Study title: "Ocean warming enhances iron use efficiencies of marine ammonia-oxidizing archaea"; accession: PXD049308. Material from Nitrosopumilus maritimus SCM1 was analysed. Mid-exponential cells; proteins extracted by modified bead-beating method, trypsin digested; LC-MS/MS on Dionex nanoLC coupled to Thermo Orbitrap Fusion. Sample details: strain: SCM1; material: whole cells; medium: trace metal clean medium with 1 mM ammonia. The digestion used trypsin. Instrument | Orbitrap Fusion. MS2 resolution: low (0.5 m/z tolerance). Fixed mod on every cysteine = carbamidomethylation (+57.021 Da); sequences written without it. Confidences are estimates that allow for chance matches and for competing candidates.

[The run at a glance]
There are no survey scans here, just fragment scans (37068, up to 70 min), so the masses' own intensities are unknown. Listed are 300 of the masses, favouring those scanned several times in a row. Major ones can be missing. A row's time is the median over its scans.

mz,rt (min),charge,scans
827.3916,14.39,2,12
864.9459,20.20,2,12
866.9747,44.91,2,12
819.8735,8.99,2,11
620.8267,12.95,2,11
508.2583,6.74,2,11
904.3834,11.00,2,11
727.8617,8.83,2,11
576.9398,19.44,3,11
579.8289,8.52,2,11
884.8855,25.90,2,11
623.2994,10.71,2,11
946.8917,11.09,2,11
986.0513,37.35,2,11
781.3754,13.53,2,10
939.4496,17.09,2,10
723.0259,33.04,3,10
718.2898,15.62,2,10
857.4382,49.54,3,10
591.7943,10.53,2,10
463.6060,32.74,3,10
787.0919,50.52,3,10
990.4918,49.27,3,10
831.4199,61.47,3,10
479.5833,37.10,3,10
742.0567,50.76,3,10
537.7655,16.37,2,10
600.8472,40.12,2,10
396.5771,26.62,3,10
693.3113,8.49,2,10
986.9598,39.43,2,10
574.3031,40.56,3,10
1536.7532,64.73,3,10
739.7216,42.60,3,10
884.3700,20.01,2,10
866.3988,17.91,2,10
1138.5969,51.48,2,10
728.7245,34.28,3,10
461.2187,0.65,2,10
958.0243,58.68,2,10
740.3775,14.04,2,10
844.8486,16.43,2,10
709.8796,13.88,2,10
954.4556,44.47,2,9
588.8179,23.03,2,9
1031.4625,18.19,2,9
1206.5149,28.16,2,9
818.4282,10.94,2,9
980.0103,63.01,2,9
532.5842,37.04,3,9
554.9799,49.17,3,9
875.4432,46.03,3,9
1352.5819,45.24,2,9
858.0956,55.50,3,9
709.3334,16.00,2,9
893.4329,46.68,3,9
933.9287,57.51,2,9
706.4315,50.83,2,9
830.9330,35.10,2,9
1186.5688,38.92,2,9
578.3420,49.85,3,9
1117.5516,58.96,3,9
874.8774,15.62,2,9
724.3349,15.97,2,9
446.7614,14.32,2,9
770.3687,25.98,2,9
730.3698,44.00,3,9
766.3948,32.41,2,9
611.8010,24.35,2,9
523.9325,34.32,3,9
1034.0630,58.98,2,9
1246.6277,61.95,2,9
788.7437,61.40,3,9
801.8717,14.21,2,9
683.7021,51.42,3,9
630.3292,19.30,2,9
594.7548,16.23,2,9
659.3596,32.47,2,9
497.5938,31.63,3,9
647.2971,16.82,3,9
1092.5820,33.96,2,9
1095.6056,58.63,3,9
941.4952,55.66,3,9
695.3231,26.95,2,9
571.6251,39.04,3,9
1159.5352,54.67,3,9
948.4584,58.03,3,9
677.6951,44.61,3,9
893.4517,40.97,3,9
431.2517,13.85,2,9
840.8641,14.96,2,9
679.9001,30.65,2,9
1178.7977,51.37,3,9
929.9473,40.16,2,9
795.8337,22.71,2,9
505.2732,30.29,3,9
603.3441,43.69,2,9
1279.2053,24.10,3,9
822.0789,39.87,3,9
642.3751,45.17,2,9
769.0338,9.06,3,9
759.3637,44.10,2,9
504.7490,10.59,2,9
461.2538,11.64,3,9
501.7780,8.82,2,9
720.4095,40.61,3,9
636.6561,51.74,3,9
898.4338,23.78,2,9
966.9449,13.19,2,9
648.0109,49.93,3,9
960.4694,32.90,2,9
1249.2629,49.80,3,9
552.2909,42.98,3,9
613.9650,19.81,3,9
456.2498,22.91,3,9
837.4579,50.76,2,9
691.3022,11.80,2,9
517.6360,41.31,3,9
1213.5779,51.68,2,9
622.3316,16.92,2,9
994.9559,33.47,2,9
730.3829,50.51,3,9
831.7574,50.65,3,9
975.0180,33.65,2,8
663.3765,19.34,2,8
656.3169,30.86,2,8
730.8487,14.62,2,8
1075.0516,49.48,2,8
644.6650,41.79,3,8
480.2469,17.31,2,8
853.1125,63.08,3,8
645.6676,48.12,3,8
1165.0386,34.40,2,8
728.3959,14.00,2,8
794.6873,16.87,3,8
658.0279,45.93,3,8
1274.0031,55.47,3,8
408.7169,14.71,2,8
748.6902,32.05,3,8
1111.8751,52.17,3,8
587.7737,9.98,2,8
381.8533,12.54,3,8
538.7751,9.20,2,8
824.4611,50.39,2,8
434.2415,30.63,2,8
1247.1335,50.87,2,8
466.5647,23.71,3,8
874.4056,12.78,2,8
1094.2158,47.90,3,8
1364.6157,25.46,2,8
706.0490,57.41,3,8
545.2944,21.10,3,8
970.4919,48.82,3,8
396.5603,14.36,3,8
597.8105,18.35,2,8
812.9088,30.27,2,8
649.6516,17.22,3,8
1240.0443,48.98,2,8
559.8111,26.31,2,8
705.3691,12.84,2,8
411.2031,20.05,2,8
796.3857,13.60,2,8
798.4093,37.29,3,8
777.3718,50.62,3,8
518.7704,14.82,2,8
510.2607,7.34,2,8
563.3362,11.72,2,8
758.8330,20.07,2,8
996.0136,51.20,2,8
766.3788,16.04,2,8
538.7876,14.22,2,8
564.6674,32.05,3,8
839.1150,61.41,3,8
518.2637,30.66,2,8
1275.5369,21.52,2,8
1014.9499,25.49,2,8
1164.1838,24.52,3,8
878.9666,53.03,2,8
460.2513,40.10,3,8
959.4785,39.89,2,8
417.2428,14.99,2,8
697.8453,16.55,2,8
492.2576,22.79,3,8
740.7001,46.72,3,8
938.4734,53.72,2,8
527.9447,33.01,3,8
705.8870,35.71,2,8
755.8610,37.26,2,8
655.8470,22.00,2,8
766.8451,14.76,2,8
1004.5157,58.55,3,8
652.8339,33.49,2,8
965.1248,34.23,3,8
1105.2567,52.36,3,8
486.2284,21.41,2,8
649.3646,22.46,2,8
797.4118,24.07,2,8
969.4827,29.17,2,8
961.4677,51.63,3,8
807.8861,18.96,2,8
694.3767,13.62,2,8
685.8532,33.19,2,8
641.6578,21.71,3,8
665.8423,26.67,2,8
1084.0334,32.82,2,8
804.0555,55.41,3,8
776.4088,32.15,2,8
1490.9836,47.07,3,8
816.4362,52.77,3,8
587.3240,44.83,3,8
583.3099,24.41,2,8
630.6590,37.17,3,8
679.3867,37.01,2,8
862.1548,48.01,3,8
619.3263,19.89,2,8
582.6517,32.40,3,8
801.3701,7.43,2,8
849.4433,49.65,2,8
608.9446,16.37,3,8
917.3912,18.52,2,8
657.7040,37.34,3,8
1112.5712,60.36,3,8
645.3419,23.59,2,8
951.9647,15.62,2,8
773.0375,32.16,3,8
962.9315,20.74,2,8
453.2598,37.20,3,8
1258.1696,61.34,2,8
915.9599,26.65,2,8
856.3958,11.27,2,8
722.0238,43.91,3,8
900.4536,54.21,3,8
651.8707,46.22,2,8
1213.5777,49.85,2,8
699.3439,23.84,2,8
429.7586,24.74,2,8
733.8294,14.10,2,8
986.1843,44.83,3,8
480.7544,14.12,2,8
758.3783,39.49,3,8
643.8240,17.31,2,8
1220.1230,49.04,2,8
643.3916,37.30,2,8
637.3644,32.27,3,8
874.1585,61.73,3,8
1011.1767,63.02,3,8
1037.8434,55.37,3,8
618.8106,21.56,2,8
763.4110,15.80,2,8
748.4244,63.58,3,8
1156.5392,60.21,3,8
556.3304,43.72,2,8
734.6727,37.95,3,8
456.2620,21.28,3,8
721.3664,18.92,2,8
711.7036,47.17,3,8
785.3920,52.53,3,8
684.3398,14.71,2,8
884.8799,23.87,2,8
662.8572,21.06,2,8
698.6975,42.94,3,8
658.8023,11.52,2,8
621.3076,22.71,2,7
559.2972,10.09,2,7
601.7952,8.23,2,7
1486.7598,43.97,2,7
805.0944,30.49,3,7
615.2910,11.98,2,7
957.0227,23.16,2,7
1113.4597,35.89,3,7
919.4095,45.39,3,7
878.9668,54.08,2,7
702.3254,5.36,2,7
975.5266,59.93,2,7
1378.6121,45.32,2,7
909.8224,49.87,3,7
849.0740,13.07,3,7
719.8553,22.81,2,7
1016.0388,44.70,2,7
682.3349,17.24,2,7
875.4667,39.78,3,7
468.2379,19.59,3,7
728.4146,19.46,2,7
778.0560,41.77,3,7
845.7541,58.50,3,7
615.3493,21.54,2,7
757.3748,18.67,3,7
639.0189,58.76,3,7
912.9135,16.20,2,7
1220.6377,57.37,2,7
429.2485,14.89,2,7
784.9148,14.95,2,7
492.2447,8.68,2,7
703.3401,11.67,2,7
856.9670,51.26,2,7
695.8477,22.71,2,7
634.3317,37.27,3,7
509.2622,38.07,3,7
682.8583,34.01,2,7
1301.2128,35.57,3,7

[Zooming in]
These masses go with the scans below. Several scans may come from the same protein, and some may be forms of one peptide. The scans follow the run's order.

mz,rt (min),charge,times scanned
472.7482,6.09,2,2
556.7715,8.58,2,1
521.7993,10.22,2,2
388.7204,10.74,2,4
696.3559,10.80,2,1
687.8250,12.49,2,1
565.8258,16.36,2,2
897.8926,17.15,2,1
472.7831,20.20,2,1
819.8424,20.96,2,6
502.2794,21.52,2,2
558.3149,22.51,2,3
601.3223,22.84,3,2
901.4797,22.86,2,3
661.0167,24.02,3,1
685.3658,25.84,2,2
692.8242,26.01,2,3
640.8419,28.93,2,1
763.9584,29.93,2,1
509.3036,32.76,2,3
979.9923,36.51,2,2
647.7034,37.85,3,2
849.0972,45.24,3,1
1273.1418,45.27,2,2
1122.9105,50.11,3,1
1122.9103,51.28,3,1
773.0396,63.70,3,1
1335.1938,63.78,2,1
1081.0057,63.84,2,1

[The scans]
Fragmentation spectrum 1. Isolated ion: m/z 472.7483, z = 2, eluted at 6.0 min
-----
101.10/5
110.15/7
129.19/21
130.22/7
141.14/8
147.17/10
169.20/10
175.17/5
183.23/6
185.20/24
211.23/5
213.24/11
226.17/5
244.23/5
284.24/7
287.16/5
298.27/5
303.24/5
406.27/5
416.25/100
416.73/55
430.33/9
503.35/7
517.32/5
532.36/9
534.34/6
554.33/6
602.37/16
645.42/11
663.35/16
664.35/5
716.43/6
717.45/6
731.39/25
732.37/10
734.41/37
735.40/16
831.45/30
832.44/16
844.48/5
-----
Shortlist:
- IPAEQQMK [almost certain]
Identified fragments: [(129.19, "y1-H2O"), (147.17, "y1"), (183.23, "a2"), (211.23, "b2"), (406.27, "y3"), (416.25, "y7++"), (517.32, "y4-NH3"), (534.34, "y4"), (645.42, "y5-H2O"), (663.35, "y5"), (664.35, "y5 isotope"), (716.43, "y6-H2O"), (717.45, "y6-NH3"), (734.41, "y6"), (735.40, "y6 isotope"), (831.45, "y7"), (832.44, "y7 isotope")]

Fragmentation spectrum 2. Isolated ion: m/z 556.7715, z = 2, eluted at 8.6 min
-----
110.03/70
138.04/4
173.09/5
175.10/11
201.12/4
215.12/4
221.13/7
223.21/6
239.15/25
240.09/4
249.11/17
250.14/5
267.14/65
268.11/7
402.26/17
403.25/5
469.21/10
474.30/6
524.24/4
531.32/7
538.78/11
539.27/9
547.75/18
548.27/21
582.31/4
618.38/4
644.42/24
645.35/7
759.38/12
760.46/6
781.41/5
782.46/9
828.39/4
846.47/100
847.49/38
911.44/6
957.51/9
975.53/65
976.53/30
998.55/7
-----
Shortlist:
- HESDIEGLGR [almost certain]
Identified fragments: [(175.10, "y1"), (215.12, "y2-NH3"), (239.15, "a2"), (249.11, "b2-H2O"), (267.14, "b2"), (402.26, "y4"), (403.25, "y4 isotope"), (469.21, "b4"), (531.32, "y5"), (547.75, "precursor-H2O++"), (582.31, "b5"), (644.42, "y6"), (645.35, "y6 isotope"), (759.38, "y7"), (760.46, "y7 isotope"), (828.39, "y8-H2O"), (846.47, "y8"), (847.49, "y8 isotope"), (957.51, "y9-H2O"), (975.53, "y9"), (976.53, "y9 isotope")]

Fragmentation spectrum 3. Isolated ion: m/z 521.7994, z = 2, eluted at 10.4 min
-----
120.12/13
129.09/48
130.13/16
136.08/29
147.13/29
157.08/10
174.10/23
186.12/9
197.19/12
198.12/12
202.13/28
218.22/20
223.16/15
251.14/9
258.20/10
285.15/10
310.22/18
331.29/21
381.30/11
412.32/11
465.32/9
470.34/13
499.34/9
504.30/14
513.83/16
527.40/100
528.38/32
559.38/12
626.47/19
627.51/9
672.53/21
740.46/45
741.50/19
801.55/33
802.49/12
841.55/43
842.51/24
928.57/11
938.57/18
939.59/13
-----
Shortlist:
- NSTNVPVIAK [almost certain]
Identified fragments: [(129.09, "y1-H2O"), (147.13, "y1"), (174.10, "a2"), (202.13, "b2"), (218.22, "y2"), (285.15, "b3-H2O"), (331.29, "y3"), (412.32, "y4-H2O"), (499.34, "b5-NH3"), (527.40, "y5"), (528.38, "y5 isotope"), (626.47, "y6"), (627.51, "y6 isotope"), (740.46, "y7"), (741.50, "y7 isotope"), (841.55, "y8"), (842.51, "y8 isotope"), (928.57, "y9")]

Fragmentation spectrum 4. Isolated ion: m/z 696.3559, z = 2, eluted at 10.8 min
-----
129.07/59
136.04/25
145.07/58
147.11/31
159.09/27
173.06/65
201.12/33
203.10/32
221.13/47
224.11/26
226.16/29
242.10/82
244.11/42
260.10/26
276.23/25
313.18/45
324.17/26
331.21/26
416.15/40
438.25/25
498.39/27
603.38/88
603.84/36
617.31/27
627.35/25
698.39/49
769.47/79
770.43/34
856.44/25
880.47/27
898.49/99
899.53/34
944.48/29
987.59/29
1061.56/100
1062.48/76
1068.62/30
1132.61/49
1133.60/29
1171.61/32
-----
Shortlist:
- TAAETNQLDKVTT [highly likely]
Identified fragments: [(145.07, "a2"), (173.06, "b2"), (221.13, "y2"), (226.16, "b3-H2O"), (244.11, "b3"), (944.48, "b9"), (1171.61, "b11")]

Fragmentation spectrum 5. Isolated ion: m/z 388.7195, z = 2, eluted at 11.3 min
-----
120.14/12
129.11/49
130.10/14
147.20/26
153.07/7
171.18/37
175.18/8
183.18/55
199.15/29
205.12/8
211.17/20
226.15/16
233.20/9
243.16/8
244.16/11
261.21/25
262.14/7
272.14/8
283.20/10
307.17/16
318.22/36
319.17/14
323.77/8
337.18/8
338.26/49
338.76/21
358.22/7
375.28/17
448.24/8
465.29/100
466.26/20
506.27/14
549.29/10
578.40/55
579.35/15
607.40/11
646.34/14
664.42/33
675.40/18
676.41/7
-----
Shortlist:
- TPIFGNK [almost certain]
Identified fragments: [(120.14, "F immonium"), (129.11, "y1-H2O"), (147.20, "y1"), (171.18, "a2"), (199.15, "b2"), (233.20, "y4++"), (243.16, "y2-H2O"), (244.16, "y2-NH3"), (261.21, "y2"), (318.22, "y3"), (338.26, "y6++"), (448.24, "y4-NH3"), (465.29, "y4"), (466.26, "y4 isotope"), (578.40, "y5"), (579.35, "y5 isotope"), (675.40, "y6"), (676.41, "y6 isotope")]

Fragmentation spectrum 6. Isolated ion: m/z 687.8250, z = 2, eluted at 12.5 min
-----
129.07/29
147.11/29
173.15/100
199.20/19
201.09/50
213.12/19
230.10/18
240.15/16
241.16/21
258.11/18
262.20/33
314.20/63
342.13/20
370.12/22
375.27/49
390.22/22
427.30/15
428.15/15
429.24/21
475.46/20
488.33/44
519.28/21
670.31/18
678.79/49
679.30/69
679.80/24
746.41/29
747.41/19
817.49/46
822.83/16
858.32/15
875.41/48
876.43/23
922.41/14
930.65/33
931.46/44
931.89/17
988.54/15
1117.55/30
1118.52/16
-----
Shortlist:
- QEEIENIENEK [almost certain]
Identified fragments: [(129.07, "y1-H2O"), (147.11, "y1"), (230.10, "a2"), (240.15, "b2-H2O"), (241.16, "b2-NH3"), (258.11, "b2"), (370.12, "b3-NH3"), (390.22, "y3"), (429.24, "y7-H2O++"), (519.28, "y4"), (679.30, "precursor-H2O++"), (746.41, "y6"), (858.32, "y7-NH3"), (875.41, "y7"), (876.43, "y7 isotope"), (988.54, "y8"), (1117.55, "y9"), (1118.52, "y9 isotope")]

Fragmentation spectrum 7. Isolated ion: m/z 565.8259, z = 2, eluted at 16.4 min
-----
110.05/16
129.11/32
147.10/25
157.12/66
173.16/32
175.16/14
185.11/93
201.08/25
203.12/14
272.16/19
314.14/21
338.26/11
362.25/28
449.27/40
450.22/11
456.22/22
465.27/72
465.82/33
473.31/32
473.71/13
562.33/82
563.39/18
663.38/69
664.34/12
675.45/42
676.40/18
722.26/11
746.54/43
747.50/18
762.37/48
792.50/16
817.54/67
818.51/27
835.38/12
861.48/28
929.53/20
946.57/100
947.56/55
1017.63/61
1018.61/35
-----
Shortlist:
- IAEAALLSSQK [almost certain]
Identified fragments: [(129.11, "y1-H2O"), (147.10, "y1"), (157.12, "a2"), (185.11, "b2"), (314.14, "b3"), (338.26, "y6++"), (362.25, "y3"), (449.27, "y4"), (450.22, "y4 isotope"), (456.22, "b5"), (473.71, "y9++"), (562.33, "y5"), (563.39, "y5 isotope"), (675.45, "y6"), (676.40, "y6 isotope"), (746.54, "y7"), (747.50, "y7 isotope"), (817.54, "y8"), (818.51, "y8 isotope"), (929.53, "y9-NH3"), (946.57, "y9"), (947.56, "y9 isotope"), (1017.63, "y10"), (1018.61, "y10 isotope")]

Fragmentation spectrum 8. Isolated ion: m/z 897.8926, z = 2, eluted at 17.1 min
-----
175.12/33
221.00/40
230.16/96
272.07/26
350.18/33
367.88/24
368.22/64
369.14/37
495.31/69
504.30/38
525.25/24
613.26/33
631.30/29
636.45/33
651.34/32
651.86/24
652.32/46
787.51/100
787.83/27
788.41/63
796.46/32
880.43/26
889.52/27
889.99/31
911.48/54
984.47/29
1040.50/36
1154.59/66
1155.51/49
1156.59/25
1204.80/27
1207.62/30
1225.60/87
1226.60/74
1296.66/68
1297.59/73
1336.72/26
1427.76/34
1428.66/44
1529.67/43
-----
Shortlist:
- GYFMAANEDDYNTKR [almost certain]
Identified fragments: [(175.12, "y1"), (221.00, "b2"), (350.18, "b3-H2O"), (368.22, "b3"), (613.26, "y10++ or a6"), (787.83, "y13++"), (796.46, "y6"), (911.48, "y7"), (1040.50, "y8"), (1154.59, "y9"), (1155.51, "y9 isotope"), (1207.62, "y10-H2O"), (1225.60, "y10"), (1226.60, "y10 isotope"), (1296.66, "y11"), (1427.76, "y12")]

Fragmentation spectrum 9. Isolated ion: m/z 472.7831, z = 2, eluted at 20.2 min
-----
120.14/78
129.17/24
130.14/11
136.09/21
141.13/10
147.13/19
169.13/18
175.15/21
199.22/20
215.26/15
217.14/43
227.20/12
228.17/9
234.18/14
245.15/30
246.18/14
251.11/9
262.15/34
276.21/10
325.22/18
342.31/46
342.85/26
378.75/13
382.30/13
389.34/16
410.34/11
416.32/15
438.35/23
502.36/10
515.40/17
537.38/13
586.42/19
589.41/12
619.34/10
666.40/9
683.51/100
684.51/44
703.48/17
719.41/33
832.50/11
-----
Shortlist:
- FNPAVGIVK [almost certain]
Identified fragments: [(129.17, "y1-H2O"), (147.13, "y1"), (234.18, "a2"), (245.15, "b2-NH3"), (246.18, "y2"), (262.15, "b2"), (342.31, "y7++ or y3-NH3"), (416.32, "y4"), (515.40, "y5"), (586.42, "y6"), (666.40, "y7-NH3"), (683.51, "y7"), (684.51, "y7 isotope")]

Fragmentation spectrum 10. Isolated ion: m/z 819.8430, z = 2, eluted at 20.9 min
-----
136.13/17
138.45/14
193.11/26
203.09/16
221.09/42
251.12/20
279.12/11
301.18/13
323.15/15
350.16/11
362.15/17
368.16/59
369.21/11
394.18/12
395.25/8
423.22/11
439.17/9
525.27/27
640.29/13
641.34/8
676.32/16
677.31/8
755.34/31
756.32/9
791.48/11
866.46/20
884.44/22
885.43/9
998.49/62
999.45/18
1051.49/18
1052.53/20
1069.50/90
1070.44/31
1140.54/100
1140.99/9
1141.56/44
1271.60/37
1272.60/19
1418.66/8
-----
Compared with scan 8, this peptide measures about 156.10 Da lighter. Recurring here: that scan's b2 and b3. Moved by the same mass: that scan's y6 to 640.29 (y5 here), y9 to 998.49 (y8 here), y10 to 1069.50 (y9 here), y11 to 1140.54 (y10 here), y12 to 1271.60 (y11 here).
Shortlist:
- GYFMAANEDDYNTK [almost certain]
Identified fragments: [(136.13, "Y immonium"), (193.11, "a2"), (203.09, "b2-H2O"), (221.09, "b2"), (350.16, "b3-H2O"), (362.15, "y3"), (368.16, "b3"), (369.21, "b3 isotope"), (525.27, "y4"), (640.29, "y5"), (641.34, "b6"), (755.34, "y6 or b7"), (791.48, "y13++"), (866.46, "b8-H2O or y7-H2O"), (884.44, "y7 or b8"), (998.49, "y8"), (999.45, "b9"), (1051.49, "y9-H2O"), (1052.53, "y9-NH3"), (1069.50, "y9"), (1070.44, "y9 isotope"), (1140.54, "y10"), (1271.60, "y11"), (1272.60, "y11 isotope"), (1418.66, "y12")]

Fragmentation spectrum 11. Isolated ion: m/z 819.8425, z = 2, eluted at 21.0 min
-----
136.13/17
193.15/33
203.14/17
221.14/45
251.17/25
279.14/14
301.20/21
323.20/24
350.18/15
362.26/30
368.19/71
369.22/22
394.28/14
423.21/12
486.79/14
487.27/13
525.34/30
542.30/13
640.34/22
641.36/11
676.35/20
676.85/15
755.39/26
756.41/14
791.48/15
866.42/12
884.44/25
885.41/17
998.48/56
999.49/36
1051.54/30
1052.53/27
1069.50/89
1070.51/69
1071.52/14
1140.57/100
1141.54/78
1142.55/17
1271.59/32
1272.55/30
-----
Same precursor as scan 10 and at about the same time. The peaks in common include scan 10's y3, y4, y5, y8, y9, y10, y11 and y13++.
Shortlist:
- GYFMAANEDDYNTK [almost certain]
Identified fragments: [(136.13, "Y immonium"), (193.15, "a2"), (203.14, "b2-H2O"), (221.14, "b2"), (350.18, "b3-H2O"), (362.26, "y3"), (368.19, "b3"), (369.22, "b3 isotope"), (525.34, "y4"), (542.30, "a5"), (640.34, "y5"), (641.36, "b6"), (755.39, "y6 or b7"), (791.48, "y13++"), (866.42, "b8-H2O or y7-H2O"), (884.44, "y7 or b8"), (998.48, "y8"), (1069.50, "y9"), (1070.51, "y9 isotope"), (1140.57, "y10"), (1141.54, "y10 isotope"), (1271.59, "y11"), (1272.55, "y11 isotope")]

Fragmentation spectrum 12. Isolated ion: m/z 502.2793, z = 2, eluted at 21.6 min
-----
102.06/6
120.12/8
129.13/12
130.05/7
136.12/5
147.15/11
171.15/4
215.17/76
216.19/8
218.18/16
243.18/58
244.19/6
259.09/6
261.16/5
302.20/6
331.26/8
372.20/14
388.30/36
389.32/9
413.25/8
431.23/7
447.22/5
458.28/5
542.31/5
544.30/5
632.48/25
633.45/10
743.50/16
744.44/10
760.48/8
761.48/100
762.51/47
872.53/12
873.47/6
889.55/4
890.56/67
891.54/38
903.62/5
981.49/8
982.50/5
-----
Shortlist:
- IEEMIGLAK [almost certain]
Identified fragments: [(129.13, "y1-H2O"), (147.15, "y1"), (215.17, "a2"), (218.18, "y2"), (243.18, "b2"), (331.26, "y3"), (372.20, "b3"), (388.30, "y4"), (389.32, "y4 isotope"), (632.48, "y6"), (633.45, "y6 isotope"), (743.50, "y7-H2O"), (761.48, "y7"), (762.51, "y7 isotope"), (872.53, "y8-H2O"), (890.56, "y8"), (891.54, "y8 isotope")]

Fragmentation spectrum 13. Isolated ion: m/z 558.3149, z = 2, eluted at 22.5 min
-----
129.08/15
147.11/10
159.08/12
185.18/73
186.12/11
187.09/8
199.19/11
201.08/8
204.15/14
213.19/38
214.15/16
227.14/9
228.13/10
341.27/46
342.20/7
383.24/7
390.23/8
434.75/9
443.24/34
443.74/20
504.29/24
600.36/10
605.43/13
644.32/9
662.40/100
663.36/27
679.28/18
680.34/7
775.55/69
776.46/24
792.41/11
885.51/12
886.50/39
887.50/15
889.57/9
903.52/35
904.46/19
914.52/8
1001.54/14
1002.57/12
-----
Shortlist:
- IVQIGTGGWGK [almost certain]
Identified fragments: [(129.08, "y1-H2O"), (147.11, "y1"), (159.08, "W immonium"), (185.18, "a2"), (204.15, "y2"), (213.19, "b2"), (341.27, "b3"), (390.23, "y3"), (443.24, "y9-H2O++"), (504.29, "y5"), (605.43, "y6"), (644.32, "y7-H2O"), (662.40, "y7"), (663.36, "y7 isotope"), (775.55, "y8"), (776.46, "y8 isotope"), (885.51, "y9-H2O"), (886.50, "y9-NH3"), (887.50, "y9-NH3 isotope"), (903.52, "y9"), (904.46, "y9 isotope"), (1002.57, "y10")]

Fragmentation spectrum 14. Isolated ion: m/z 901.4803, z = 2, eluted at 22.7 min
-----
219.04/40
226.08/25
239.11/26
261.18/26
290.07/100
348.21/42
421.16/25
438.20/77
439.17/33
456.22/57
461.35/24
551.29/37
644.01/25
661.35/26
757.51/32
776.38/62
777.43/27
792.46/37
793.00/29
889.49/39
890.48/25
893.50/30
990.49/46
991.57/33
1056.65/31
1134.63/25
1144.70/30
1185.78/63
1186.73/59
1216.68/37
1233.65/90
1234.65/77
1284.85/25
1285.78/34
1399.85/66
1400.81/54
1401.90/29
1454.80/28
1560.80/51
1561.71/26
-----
Shortlist:
- SMAIDVETQRPILSNK [almost certain]
Identified fragments: [(219.04, "b2"), (261.18, "y2"), (290.07, "b3"), (348.21, "y3"), (461.35, "y4"), (792.46, "y14++"), (1056.65, "y9"), (1185.78, "y10"), (1186.73, "y10 isotope"), (1284.85, "y11"), (1399.85, "y12"), (1400.81, "y12 isotope"), (1454.80, "b13")]

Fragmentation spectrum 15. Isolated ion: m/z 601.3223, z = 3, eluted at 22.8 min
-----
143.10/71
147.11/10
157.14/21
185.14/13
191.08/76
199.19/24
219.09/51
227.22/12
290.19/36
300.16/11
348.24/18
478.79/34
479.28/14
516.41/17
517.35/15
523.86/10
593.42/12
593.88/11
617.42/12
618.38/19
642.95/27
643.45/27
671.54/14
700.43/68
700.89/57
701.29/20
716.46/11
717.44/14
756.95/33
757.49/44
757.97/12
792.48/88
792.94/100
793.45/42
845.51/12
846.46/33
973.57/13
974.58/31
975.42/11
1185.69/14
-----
The same neutral mass as scan 14, at another charge and at about the same time. The peaks in common include that scan's b2, b3, y3, y10 and y14++.
Shortlist:
- SMAIDVETQRPILSNK [almost certain]
Identified fragments: [(147.11, "y1"), (191.08, "a2"), (219.09, "b2"), (290.19, "b3"), (348.24, "y3"), (479.28, "b9-H2O++"), (593.42, "y10++"), (617.42, "b6"), (642.95, "y11++"), (671.54, "y6 or b12++"), (700.43, "y12++"), (756.95, "y13++"), (792.94, "y14++"), (1185.69, "y10")]

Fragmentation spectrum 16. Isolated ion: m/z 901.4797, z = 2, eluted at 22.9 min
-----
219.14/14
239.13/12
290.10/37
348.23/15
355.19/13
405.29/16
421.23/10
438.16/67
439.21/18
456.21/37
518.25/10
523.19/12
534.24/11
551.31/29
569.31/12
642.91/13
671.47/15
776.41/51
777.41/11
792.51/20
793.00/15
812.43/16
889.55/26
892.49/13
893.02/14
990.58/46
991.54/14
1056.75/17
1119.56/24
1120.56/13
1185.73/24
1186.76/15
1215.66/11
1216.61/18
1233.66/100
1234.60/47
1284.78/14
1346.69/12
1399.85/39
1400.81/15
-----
The same neutral mass as scan 15, in a different charge state and at about the same time. Recurring here: that scan's b2, b3, y3, y10, y11++ and y14++.
Shortlist:
- SMAIDVETQRPILSNK [almost certain]
Identified fragments: [(219.14, "b2"), (290.10, "b3"), (348.23, "y3"), (518.25, "b5"), (642.91, "y11++"), (671.47, "y6"), (792.51, "y14++"), (892.49, "precursor-H2O++"), (1056.75, "y9"), (1185.73, "y10"), (1186.76, "y10 isotope"), (1284.78, "y11"), (1399.85, "y12"), (1400.81, "y12 isotope")]

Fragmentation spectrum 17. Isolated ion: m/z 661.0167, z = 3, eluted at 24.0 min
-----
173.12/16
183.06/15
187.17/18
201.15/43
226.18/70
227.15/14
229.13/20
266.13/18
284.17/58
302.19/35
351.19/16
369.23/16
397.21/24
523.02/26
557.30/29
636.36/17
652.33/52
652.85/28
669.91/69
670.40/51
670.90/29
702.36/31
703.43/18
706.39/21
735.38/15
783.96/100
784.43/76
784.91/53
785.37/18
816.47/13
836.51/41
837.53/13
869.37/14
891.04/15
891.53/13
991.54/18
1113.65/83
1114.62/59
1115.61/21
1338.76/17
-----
Shortlist:
- EATLPMPKPVTNPSEIEK [highly likely]
Identified fragments: [(173.12, "a2"), (183.06, "b2-H2O"), (201.15, "b2"), (284.17, "b3-H2O"), (302.19, "b3"), (397.21, "b4-H2O"), (523.02, "y14+++"), (557.30, "y10++"), (669.91, "y12++"), (702.36, "y6"), (703.43, "y6 isotope"), (735.38, "y13++"), (783.96, "y14++"), (816.47, "y7"), (891.04, "y16++"), (1113.65, "y10"), (1114.62, "y10 isotope"), (1338.76, "y12")]

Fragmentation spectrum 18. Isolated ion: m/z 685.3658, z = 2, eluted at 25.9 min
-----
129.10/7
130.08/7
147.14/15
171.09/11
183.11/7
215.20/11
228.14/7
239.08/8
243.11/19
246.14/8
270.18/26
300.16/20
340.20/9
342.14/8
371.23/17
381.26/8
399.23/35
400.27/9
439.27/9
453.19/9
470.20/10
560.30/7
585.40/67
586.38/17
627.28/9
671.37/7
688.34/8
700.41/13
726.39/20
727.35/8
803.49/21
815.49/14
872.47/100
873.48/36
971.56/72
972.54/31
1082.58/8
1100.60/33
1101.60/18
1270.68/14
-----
Shortlist:
- VGLEVGDDPELVK [almost certain]
Identified fragments: [(147.14, "y1"), (228.14, "y2-H2O"), (246.14, "y2"), (270.18, "b3"), (371.23, "a4"), (381.26, "b4-H2O"), (399.23, "b4"), (400.27, "b4 isotope"), (585.40, "y5"), (586.38, "y5 isotope"), (700.41, "y6"), (815.49, "y7"), (872.47, "y8"), (873.48, "y8 isotope"), (971.56, "y9"), (972.54, "y9 isotope"), (1082.58, "y10-H2O"), (1100.60, "y10"), (1101.60, "y10 isotope"), (1270.68, "y12")]

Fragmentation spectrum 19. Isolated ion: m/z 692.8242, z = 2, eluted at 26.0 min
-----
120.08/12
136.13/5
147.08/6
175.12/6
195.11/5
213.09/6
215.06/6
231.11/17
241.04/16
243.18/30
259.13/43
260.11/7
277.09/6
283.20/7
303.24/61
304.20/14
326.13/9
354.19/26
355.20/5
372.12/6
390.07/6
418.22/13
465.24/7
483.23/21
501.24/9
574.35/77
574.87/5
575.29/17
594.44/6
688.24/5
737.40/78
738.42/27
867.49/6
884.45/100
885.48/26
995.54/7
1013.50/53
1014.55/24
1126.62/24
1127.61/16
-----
Shortlist:
- EELEFYGVDQR [almost certain]
Identified fragments: [(120.08, "F immonium"), (136.13, "Y immonium"), (175.12, "y1"), (231.11, "a2"), (241.04, "b2-H2O"), (259.13, "b2"), (303.24, "y2"), (354.19, "b3-H2O"), (372.12, "b3"), (418.22, "y3"), (483.23, "b4-H2O"), (501.24, "b4"), (574.35, "y5"), (737.40, "y6"), (738.42, "y6 isotope"), (867.49, "y7-NH3"), (884.45, "y7"), (885.48, "y7 isotope"), (995.54, "y8-H2O"), (1013.50, "y8"), (1014.55, "y8 isotope"), (1126.62, "y9"), (1127.61, "y9 isotope")]

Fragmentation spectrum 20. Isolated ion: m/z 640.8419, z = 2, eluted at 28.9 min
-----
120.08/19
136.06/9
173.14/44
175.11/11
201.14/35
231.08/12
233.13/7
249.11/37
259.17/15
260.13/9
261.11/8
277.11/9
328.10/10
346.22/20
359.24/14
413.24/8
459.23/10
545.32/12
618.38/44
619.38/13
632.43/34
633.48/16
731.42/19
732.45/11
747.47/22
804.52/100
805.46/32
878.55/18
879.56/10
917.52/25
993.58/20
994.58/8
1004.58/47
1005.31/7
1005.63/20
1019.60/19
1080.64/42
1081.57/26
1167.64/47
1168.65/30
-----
Shortlist:
- ISSDFITQEIK [almost certain]
Identified fragments: [(120.08, "F immonium"), (173.14, "a2"), (201.14, "b2"), (618.38, "y5"), (619.38, "y5 isotope"), (731.42, "y6"), (732.45, "y6 isotope"), (878.55, "y7"), (879.56, "y7 isotope"), (993.58, "y8"), (994.58, "y8 isotope"), (1080.64, "y9"), (1081.57, "y9 isotope"), (1167.64, "y10"), (1168.65, "y10 isotope")]

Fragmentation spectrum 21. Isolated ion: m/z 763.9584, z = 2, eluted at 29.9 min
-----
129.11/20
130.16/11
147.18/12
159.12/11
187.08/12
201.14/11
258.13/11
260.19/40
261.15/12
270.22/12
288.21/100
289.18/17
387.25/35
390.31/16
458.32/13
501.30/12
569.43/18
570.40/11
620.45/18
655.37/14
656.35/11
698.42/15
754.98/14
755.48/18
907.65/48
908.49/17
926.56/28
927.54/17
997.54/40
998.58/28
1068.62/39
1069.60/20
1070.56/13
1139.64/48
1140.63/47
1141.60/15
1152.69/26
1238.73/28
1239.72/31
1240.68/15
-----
Shortlist:
- FGGLSGTPIKPIALR [more likely than not]
- MRPELAQLVTKIK [less likely]
More than one sequence is compatible with the scan.
Identified fragments under the best match: [(187.08, "b2-H2O"), (270.22, "y2-H2O"), (288.21, "y2"), (501.30, "b6-H2O"), (569.43, "y5"), (620.45, "b7 or b13++"), (754.98, "precursor-H2O++"), (907.65, "y8"), (908.49, "y8 isotope"), (1152.69, "y11"), (1239.72, "b13"), (1240.68, "b13 isotope")]

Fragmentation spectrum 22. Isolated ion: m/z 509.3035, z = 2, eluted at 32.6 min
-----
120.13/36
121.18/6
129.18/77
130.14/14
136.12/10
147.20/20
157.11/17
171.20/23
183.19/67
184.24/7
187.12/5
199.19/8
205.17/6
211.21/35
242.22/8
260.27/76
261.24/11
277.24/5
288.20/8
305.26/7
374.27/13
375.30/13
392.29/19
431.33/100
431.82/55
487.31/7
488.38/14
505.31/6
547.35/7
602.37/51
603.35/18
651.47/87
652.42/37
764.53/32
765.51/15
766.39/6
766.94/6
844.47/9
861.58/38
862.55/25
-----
Shortlist:
- GVPIYLDLK [almost certain]
Identified fragments: [(129.18, "a2"), (136.12, "Y immonium"), (147.20, "y1"), (157.11, "b2"), (242.22, "y2-H2O"), (260.27, "y2"), (375.30, "y3"), (431.33, "y7++"), (488.38, "y4"), (651.47, "y5"), (652.42, "y5 isotope"), (764.53, "y6"), (765.51, "y6 isotope"), (844.47, "y7-NH3"), (861.58, "y7"), (862.55, "y7 isotope")]

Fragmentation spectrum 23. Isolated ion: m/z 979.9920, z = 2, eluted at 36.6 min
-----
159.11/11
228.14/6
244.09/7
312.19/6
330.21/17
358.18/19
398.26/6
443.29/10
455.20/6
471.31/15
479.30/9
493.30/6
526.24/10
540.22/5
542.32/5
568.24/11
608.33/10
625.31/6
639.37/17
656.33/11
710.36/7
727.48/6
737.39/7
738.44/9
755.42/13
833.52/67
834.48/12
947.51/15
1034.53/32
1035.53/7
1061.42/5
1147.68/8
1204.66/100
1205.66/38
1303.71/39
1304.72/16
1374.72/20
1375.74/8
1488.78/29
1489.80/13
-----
Shortlist:
- GGGWINAVGLSNPGAENFAK [almost certain]
Identified fragments: [(159.11, "W immonium"), (330.21, "a4"), (358.18, "b4"), (443.29, "a5"), (471.31, "b5"), (479.30, "y4"), (568.24, "b6-NH3"), (608.33, "y5"), (639.37, "b7-NH3"), (656.33, "b7"), (727.48, "a8"), (737.39, "b8-H2O"), (738.44, "b8-NH3"), (755.42, "b8"), (833.52, "y8"), (834.48, "y8 isotope"), (947.51, "y9"), (1034.53, "y10"), (1035.53, "y10 isotope"), (1147.68, "y11"), (1204.66, "y12"), (1205.66, "y12 isotope"), (1303.71, "y13"), (1304.72, "y13 isotope"), (1374.72, "y14"), (1375.74, "y14 isotope"), (1488.78, "y15"), (1489.80, "y15 isotope")]

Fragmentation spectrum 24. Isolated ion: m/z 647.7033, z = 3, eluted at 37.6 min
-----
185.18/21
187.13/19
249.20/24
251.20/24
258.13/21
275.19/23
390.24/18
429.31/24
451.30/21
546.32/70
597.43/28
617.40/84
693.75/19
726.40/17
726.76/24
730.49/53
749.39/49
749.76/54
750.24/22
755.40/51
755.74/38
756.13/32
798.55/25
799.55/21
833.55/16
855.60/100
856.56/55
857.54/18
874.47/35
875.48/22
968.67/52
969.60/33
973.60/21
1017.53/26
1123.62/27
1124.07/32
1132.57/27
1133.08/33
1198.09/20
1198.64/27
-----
Shortlist:
- SNKVPSFNVIGNSPLVLR [highly likely]
Identified fragments: [(185.18, "b2-NH3 or y3-H2O++"), (429.31, "b4"), (597.43, "y5"), (798.55, "y7"), (855.60, "y8"), (856.56, "y8 isotope"), (874.47, "b8"), (875.48, "b8 isotope"), (968.67, "y9"), (969.60, "y9 isotope"), (973.60, "b9")]

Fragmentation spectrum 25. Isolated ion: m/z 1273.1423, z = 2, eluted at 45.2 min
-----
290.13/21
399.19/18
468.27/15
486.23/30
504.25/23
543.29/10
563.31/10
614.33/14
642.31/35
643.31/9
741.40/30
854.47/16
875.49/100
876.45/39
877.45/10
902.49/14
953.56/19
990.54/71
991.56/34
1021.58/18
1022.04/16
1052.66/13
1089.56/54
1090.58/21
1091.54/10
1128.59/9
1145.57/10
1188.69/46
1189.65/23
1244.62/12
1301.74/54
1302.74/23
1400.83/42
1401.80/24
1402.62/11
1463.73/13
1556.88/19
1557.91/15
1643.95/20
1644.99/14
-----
Shortlist:
- SSDLTPDWSGVVLVVDPTNSEISK [highly likely]
Identified fragments: [(290.13, "b3"), (486.23, "b5-H2O"), (504.25, "b5"), (563.31, "y5"), (875.49, "y8"), (876.45, "y8 isotope"), (902.49, "b8"), (990.54, "y9"), (991.56, "y9 isotope"), (1021.58, "y19++"), (1089.56, "y10"), (1090.58, "y10 isotope"), (1128.59, "y21++"), (1145.57, "b11"), (1188.69, "y11"), (1189.65, "y11 isotope"), (1244.62, "b12"), (1301.74, "y12"), (1302.74, "y12 isotope"), (1400.83, "y13"), (1401.80, "y13 isotope"), (1556.88, "y15"), (1557.91, "y15 isotope"), (1643.95, "y16"), (1644.99, "y16 isotope")]

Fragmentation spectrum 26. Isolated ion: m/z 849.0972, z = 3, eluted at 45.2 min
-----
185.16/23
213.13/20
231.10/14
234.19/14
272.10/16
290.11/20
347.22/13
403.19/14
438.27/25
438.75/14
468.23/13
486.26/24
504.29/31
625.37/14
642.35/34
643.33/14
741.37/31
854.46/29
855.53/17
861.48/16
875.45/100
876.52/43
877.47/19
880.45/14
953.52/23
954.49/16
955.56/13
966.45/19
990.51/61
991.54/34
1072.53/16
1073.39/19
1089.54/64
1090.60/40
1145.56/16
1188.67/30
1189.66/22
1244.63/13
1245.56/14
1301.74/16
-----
Same neutral mass as scan 25, in a different charge state and at about the same time. The peaks in common include scan 25's b5, b11, b12, y8, y9, y10, y11 and y12.
Shortlist:
- SSDLTPDWSGVVLVVDPTNSEISK [highly likely]
Identified fragments: [(234.19, "y2"), (272.10, "b3-H2O"), (290.11, "b3"), (347.22, "y3"), (403.19, "b4"), (438.27, "y8++"), (486.26, "b5-H2O"), (504.29, "b5"), (642.35, "y12-H2O++"), (875.45, "y8"), (876.52, "y8 isotope"), (990.51, "y9"), (991.54, "y9 isotope"), (1072.53, "y10-NH3 or y20++"), (1089.54, "y10"), (1090.60, "y10 isotope"), (1145.56, "b11"), (1188.67, "y11"), (1189.66, "y11 isotope"), (1244.63, "b12"), (1301.74, "y12")]

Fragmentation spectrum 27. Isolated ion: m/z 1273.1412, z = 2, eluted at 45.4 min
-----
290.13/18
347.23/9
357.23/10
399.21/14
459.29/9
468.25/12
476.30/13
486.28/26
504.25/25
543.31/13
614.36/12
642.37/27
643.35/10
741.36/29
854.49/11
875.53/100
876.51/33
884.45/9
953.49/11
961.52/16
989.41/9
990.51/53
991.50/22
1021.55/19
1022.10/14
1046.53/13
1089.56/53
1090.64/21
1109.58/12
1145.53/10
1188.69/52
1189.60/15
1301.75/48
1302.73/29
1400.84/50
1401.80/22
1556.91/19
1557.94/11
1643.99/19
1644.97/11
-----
Same neutral mass as scan 26, at another charge and at about the same time. The peaks in common include scan 26's b5, b11, y3, y8, y9, y10, y11 and y12.
Shortlist:
- SSDLTPDWSGVVLVVDPTNSEISK [almost certain]
Identified fragments: [(290.13, "b3"), (347.23, "y3"), (459.29, "y4-NH3"), (476.30, "y4"), (486.28, "b5-H2O"), (504.25, "b5"), (642.37, "y12-H2O++"), (875.53, "y8"), (876.51, "y8 isotope"), (884.45, "b8-H2O"), (961.52, "a9"), (989.41, "b9"), (990.51, "y9"), (991.50, "y9 isotope"), (1021.55, "y19++"), (1046.53, "b10"), (1089.56, "y10"), (1090.64, "y10 isotope"), (1145.53, "b11"), (1188.69, "y11"), (1189.60, "y11 isotope"), (1301.75, "y12"), (1302.73, "y12 isotope"), (1400.84, "y13"), (1401.80, "y13 isotope"), (1556.91, "y15"), (1557.94, "y15 isotope"), (1643.99, "y16"), (1644.97, "y16 isotope")]

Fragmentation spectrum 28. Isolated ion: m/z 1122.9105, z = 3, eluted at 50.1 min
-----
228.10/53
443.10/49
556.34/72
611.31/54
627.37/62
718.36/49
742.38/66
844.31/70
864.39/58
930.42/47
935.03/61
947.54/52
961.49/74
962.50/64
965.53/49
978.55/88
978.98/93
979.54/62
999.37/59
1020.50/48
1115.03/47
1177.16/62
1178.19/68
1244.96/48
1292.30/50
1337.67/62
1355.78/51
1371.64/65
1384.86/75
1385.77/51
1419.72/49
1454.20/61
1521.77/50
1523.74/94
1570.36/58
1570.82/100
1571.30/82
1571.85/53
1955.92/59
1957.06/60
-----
Shortlist:
- VQSTLEQNDAVLIPHGTLIAQMSSDEIESIK [about even]
Identified fragments: [(228.10, "b2"), (718.36, "y6"), (930.42, "y17++"), (978.98, "y18++"), (1115.03, "b21++"), (1337.67, "y12"), (1419.72, "y26++"), (1570.36, "y29++"), (1955.92, "y18"), (1957.06, "y18 isotope")]

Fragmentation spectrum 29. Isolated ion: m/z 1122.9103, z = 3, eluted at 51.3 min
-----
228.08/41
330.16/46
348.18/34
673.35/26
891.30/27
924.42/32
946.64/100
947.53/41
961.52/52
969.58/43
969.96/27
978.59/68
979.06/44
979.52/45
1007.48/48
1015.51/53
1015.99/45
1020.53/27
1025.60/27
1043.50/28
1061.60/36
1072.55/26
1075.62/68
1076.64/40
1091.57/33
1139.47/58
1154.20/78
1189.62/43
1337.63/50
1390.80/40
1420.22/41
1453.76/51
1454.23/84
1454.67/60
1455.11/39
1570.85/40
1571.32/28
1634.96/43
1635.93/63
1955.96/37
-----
Shortlist:
- VQSTLEQNDAVLIPHGTLIAQMSSDEIESIK [about even]
Identified fragments: [(228.08, "b2"), (969.96, "y18-NH3++ or y18-H2O++"), (978.59, "y18++"), (1007.48, "y9"), (1015.99, "b19++"), (1091.57, "y20++"), (1337.63, "y12"), (1955.96, "y18")]

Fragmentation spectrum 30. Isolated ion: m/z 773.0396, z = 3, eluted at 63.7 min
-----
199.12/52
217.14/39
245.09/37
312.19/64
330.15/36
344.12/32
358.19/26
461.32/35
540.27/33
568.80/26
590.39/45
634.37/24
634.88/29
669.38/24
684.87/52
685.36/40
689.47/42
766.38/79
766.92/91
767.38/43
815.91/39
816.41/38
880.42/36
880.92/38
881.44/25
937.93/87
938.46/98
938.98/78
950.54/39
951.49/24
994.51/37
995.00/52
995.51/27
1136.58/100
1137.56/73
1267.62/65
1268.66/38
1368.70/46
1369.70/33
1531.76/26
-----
Shortlist:
- ESLLDEVYTMGENFVEASKR [almost certain]
Identified fragments: [(199.12, "b2-H2O"), (217.14, "b2"), (312.19, "b3-H2O"), (330.15, "b3"), (461.32, "y4"), (540.27, "b5-H2O or y9++"), (568.80, "y10++"), (590.39, "y5"), (634.37, "y11++"), (669.38, "b6-H2O"), (689.47, "y6"), (766.38, "y13++"), (815.91, "y14++"), (880.42, "y15++"), (937.93, "y16++"), (950.54, "y8"), (951.49, "y8 isotope"), (994.51, "y17++"), (1136.58, "y10"), (1137.56, "y10 isotope"), (1267.62, "y11"), (1268.66, "y11 isotope"), (1368.70, "y12"), (1369.70, "y12 isotope"), (1531.76, "y13")]

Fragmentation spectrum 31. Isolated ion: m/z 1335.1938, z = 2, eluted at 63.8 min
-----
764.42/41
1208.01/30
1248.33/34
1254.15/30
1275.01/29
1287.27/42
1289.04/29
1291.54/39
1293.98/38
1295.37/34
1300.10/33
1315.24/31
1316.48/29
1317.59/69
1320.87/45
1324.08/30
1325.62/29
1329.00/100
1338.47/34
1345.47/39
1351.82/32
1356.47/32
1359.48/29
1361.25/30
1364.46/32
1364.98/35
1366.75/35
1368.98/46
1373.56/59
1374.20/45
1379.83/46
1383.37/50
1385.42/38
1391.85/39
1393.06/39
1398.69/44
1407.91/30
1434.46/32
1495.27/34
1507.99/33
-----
Shortlist:
- MIEPNQDVPIIVSLVGSIPEDFEK [about even]
Identified fragments: [(764.42, "y6"), (1320.87, "y12")]

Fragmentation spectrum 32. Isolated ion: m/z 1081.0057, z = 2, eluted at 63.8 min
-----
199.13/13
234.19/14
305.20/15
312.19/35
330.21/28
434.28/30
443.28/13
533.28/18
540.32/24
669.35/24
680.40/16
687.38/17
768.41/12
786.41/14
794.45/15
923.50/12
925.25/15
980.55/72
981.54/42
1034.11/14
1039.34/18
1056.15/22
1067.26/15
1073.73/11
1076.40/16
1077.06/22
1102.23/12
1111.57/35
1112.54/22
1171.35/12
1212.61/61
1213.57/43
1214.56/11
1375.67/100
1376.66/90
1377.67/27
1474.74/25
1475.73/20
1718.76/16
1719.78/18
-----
Compared with scan 30, this peptide measures about 156.10 Da lighter. The peaks in common include that scan's b3. Moved by the same mass: that scan's y4 to 305.20 (y3 here), y5 to 434.28 (y4 here), y6 to 533.28 (y5 here), y8 to 794.45 (y7 here), y10 to 980.55 (y9 here).
Shortlist:
- ESLLDEVYTMGENFVEASK [almost certain]
Identified fragments: [(199.13, "b2-H2O"), (234.19, "y2"), (305.20, "y3"), (312.19, "b3-H2O"), (330.21, "b3"), (434.28, "y4"), (443.28, "b4"), (533.28, "y5"), (540.32, "b5-H2O"), (669.35, "b6-H2O"), (680.40, "y6"), (687.38, "b6"), (768.41, "b7-H2O"), (786.41, "b7"), (794.45, "y7"), (923.50, "y8"), (980.55, "y9"), (981.54, "y9 isotope"), (1111.57, "y10"), (1112.54, "y10 isotope"), (1212.61, "y11"), (1213.57, "y11 isotope"), (1375.67, "y12"), (1376.66, "y12 isotope"), (1474.74, "y13"), (1475.73, "y13 isotope"), (1718.76, "y15"), (1719.78, "y15 isotope")]

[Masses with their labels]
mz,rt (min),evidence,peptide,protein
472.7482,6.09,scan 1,IPAEQQMK,purP
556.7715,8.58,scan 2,HESDIEGLGR,purP
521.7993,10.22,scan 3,NSTNVPVIAK,pyrD
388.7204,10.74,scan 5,TPIFGNK,purP
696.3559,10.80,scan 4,TAAETNQLDKVTT,purP
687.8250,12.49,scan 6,QEEIENIENEK,Oxidoreductase domain protein (A9A315)
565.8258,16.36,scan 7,IAEAALLSSQK,Oxidoreductase domain protein (A9A315)
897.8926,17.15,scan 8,GYFMAANEDDYNTKR,purP
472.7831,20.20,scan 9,FNPAVGIVK,Oxidoreductase domain protein (A9A315)
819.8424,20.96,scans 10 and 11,GYFMAANEDDYNTK,purP
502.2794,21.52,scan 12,IEEMIGLAK,pyrD
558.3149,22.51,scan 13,IVQIGTGGWGK,Oxidoreductase domain protein (A9A315)
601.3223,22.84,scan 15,SMAIDVETQRPILSNK,pyrD
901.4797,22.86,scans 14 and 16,SMAIDVETQRPILSNK,pyrD
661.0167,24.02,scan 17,EATLPMPKPVTNPSEIEK,purP
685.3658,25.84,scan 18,VGLEVGDDPELVK,pyrD
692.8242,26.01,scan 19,EELEFYGVDQR,purP
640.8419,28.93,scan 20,ISSDFITQEIK,Oxidoreductase domain protein (A9A315)
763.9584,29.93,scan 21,FGGLSGTPIKPIALR (uncertain),"pyrD, if the peptide is right"
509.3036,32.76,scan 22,GVPIYLDLK,Oxidoreductase domain protein (A9A315)
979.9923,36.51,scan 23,GGGWINAVGLSNPGAENFAK,pyrD
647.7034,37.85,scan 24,SNKVPSFNVIGNSPLVLR,purP
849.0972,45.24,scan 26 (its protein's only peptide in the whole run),SSDLTPDWSGVVLVVDPTNSEISK,spt4 (rests on one peptide)
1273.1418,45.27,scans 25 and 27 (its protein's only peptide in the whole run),SSDLTPDWSGVVLVVDPTNSEISK,spt4 (rests on one peptide)
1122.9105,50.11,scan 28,VQSTLEQNDAVLIPHGTLIAQMSSDEIESIK (uncertain),"purP, if the peptide is right"
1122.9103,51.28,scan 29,VQSTLEQNDAVLIPHGTLIAQMSSDEIESIK (uncertain),"purP, if the peptide is right"
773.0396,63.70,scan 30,ESLLDEVYTMGENFVEASKR,purP
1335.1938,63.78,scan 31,MIEPNQDVPIIVSLVGSIPEDFEK (uncertain),"pyrD, if the peptide is right"
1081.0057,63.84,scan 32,ESLLDEVYTMGENFVEASK,purP

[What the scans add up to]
- Scans 1, 2, 4, 5, 8, 10, 11, 17, 19, 24, 30 and 32: 11 peptides of 5-formaminoimidazole-4-carboxamide-1-(beta)-D-ribofuranosyl 5'-monophosphate synthetase (purP, A9A1D3). These scans cover residues 92-98, 116-133, 147-161, 198-264 and 329-341 of its 341 residues. Scans 28 and 29 may belong here too.
- Scans 3, 12, 14, 15, 16, 18 and 23: 5 peptides of Dihydroorotate dehydrogenase (pyrD, A9A3M4). These scans cover residues 66-85, 134-146, 154-163, 194-209 and 293-301 of its 303 residues. Scans 21 and 31 may belong here too.
- Scans 6, 7, 9, 13, 20 and 22: 6 peptides of Oxidoreductase domain protein (Nmar_0247, A9A315). These scans cover residues 3-13, 121-129, 234-244, 248-258 and 292-311 of its 311 residues.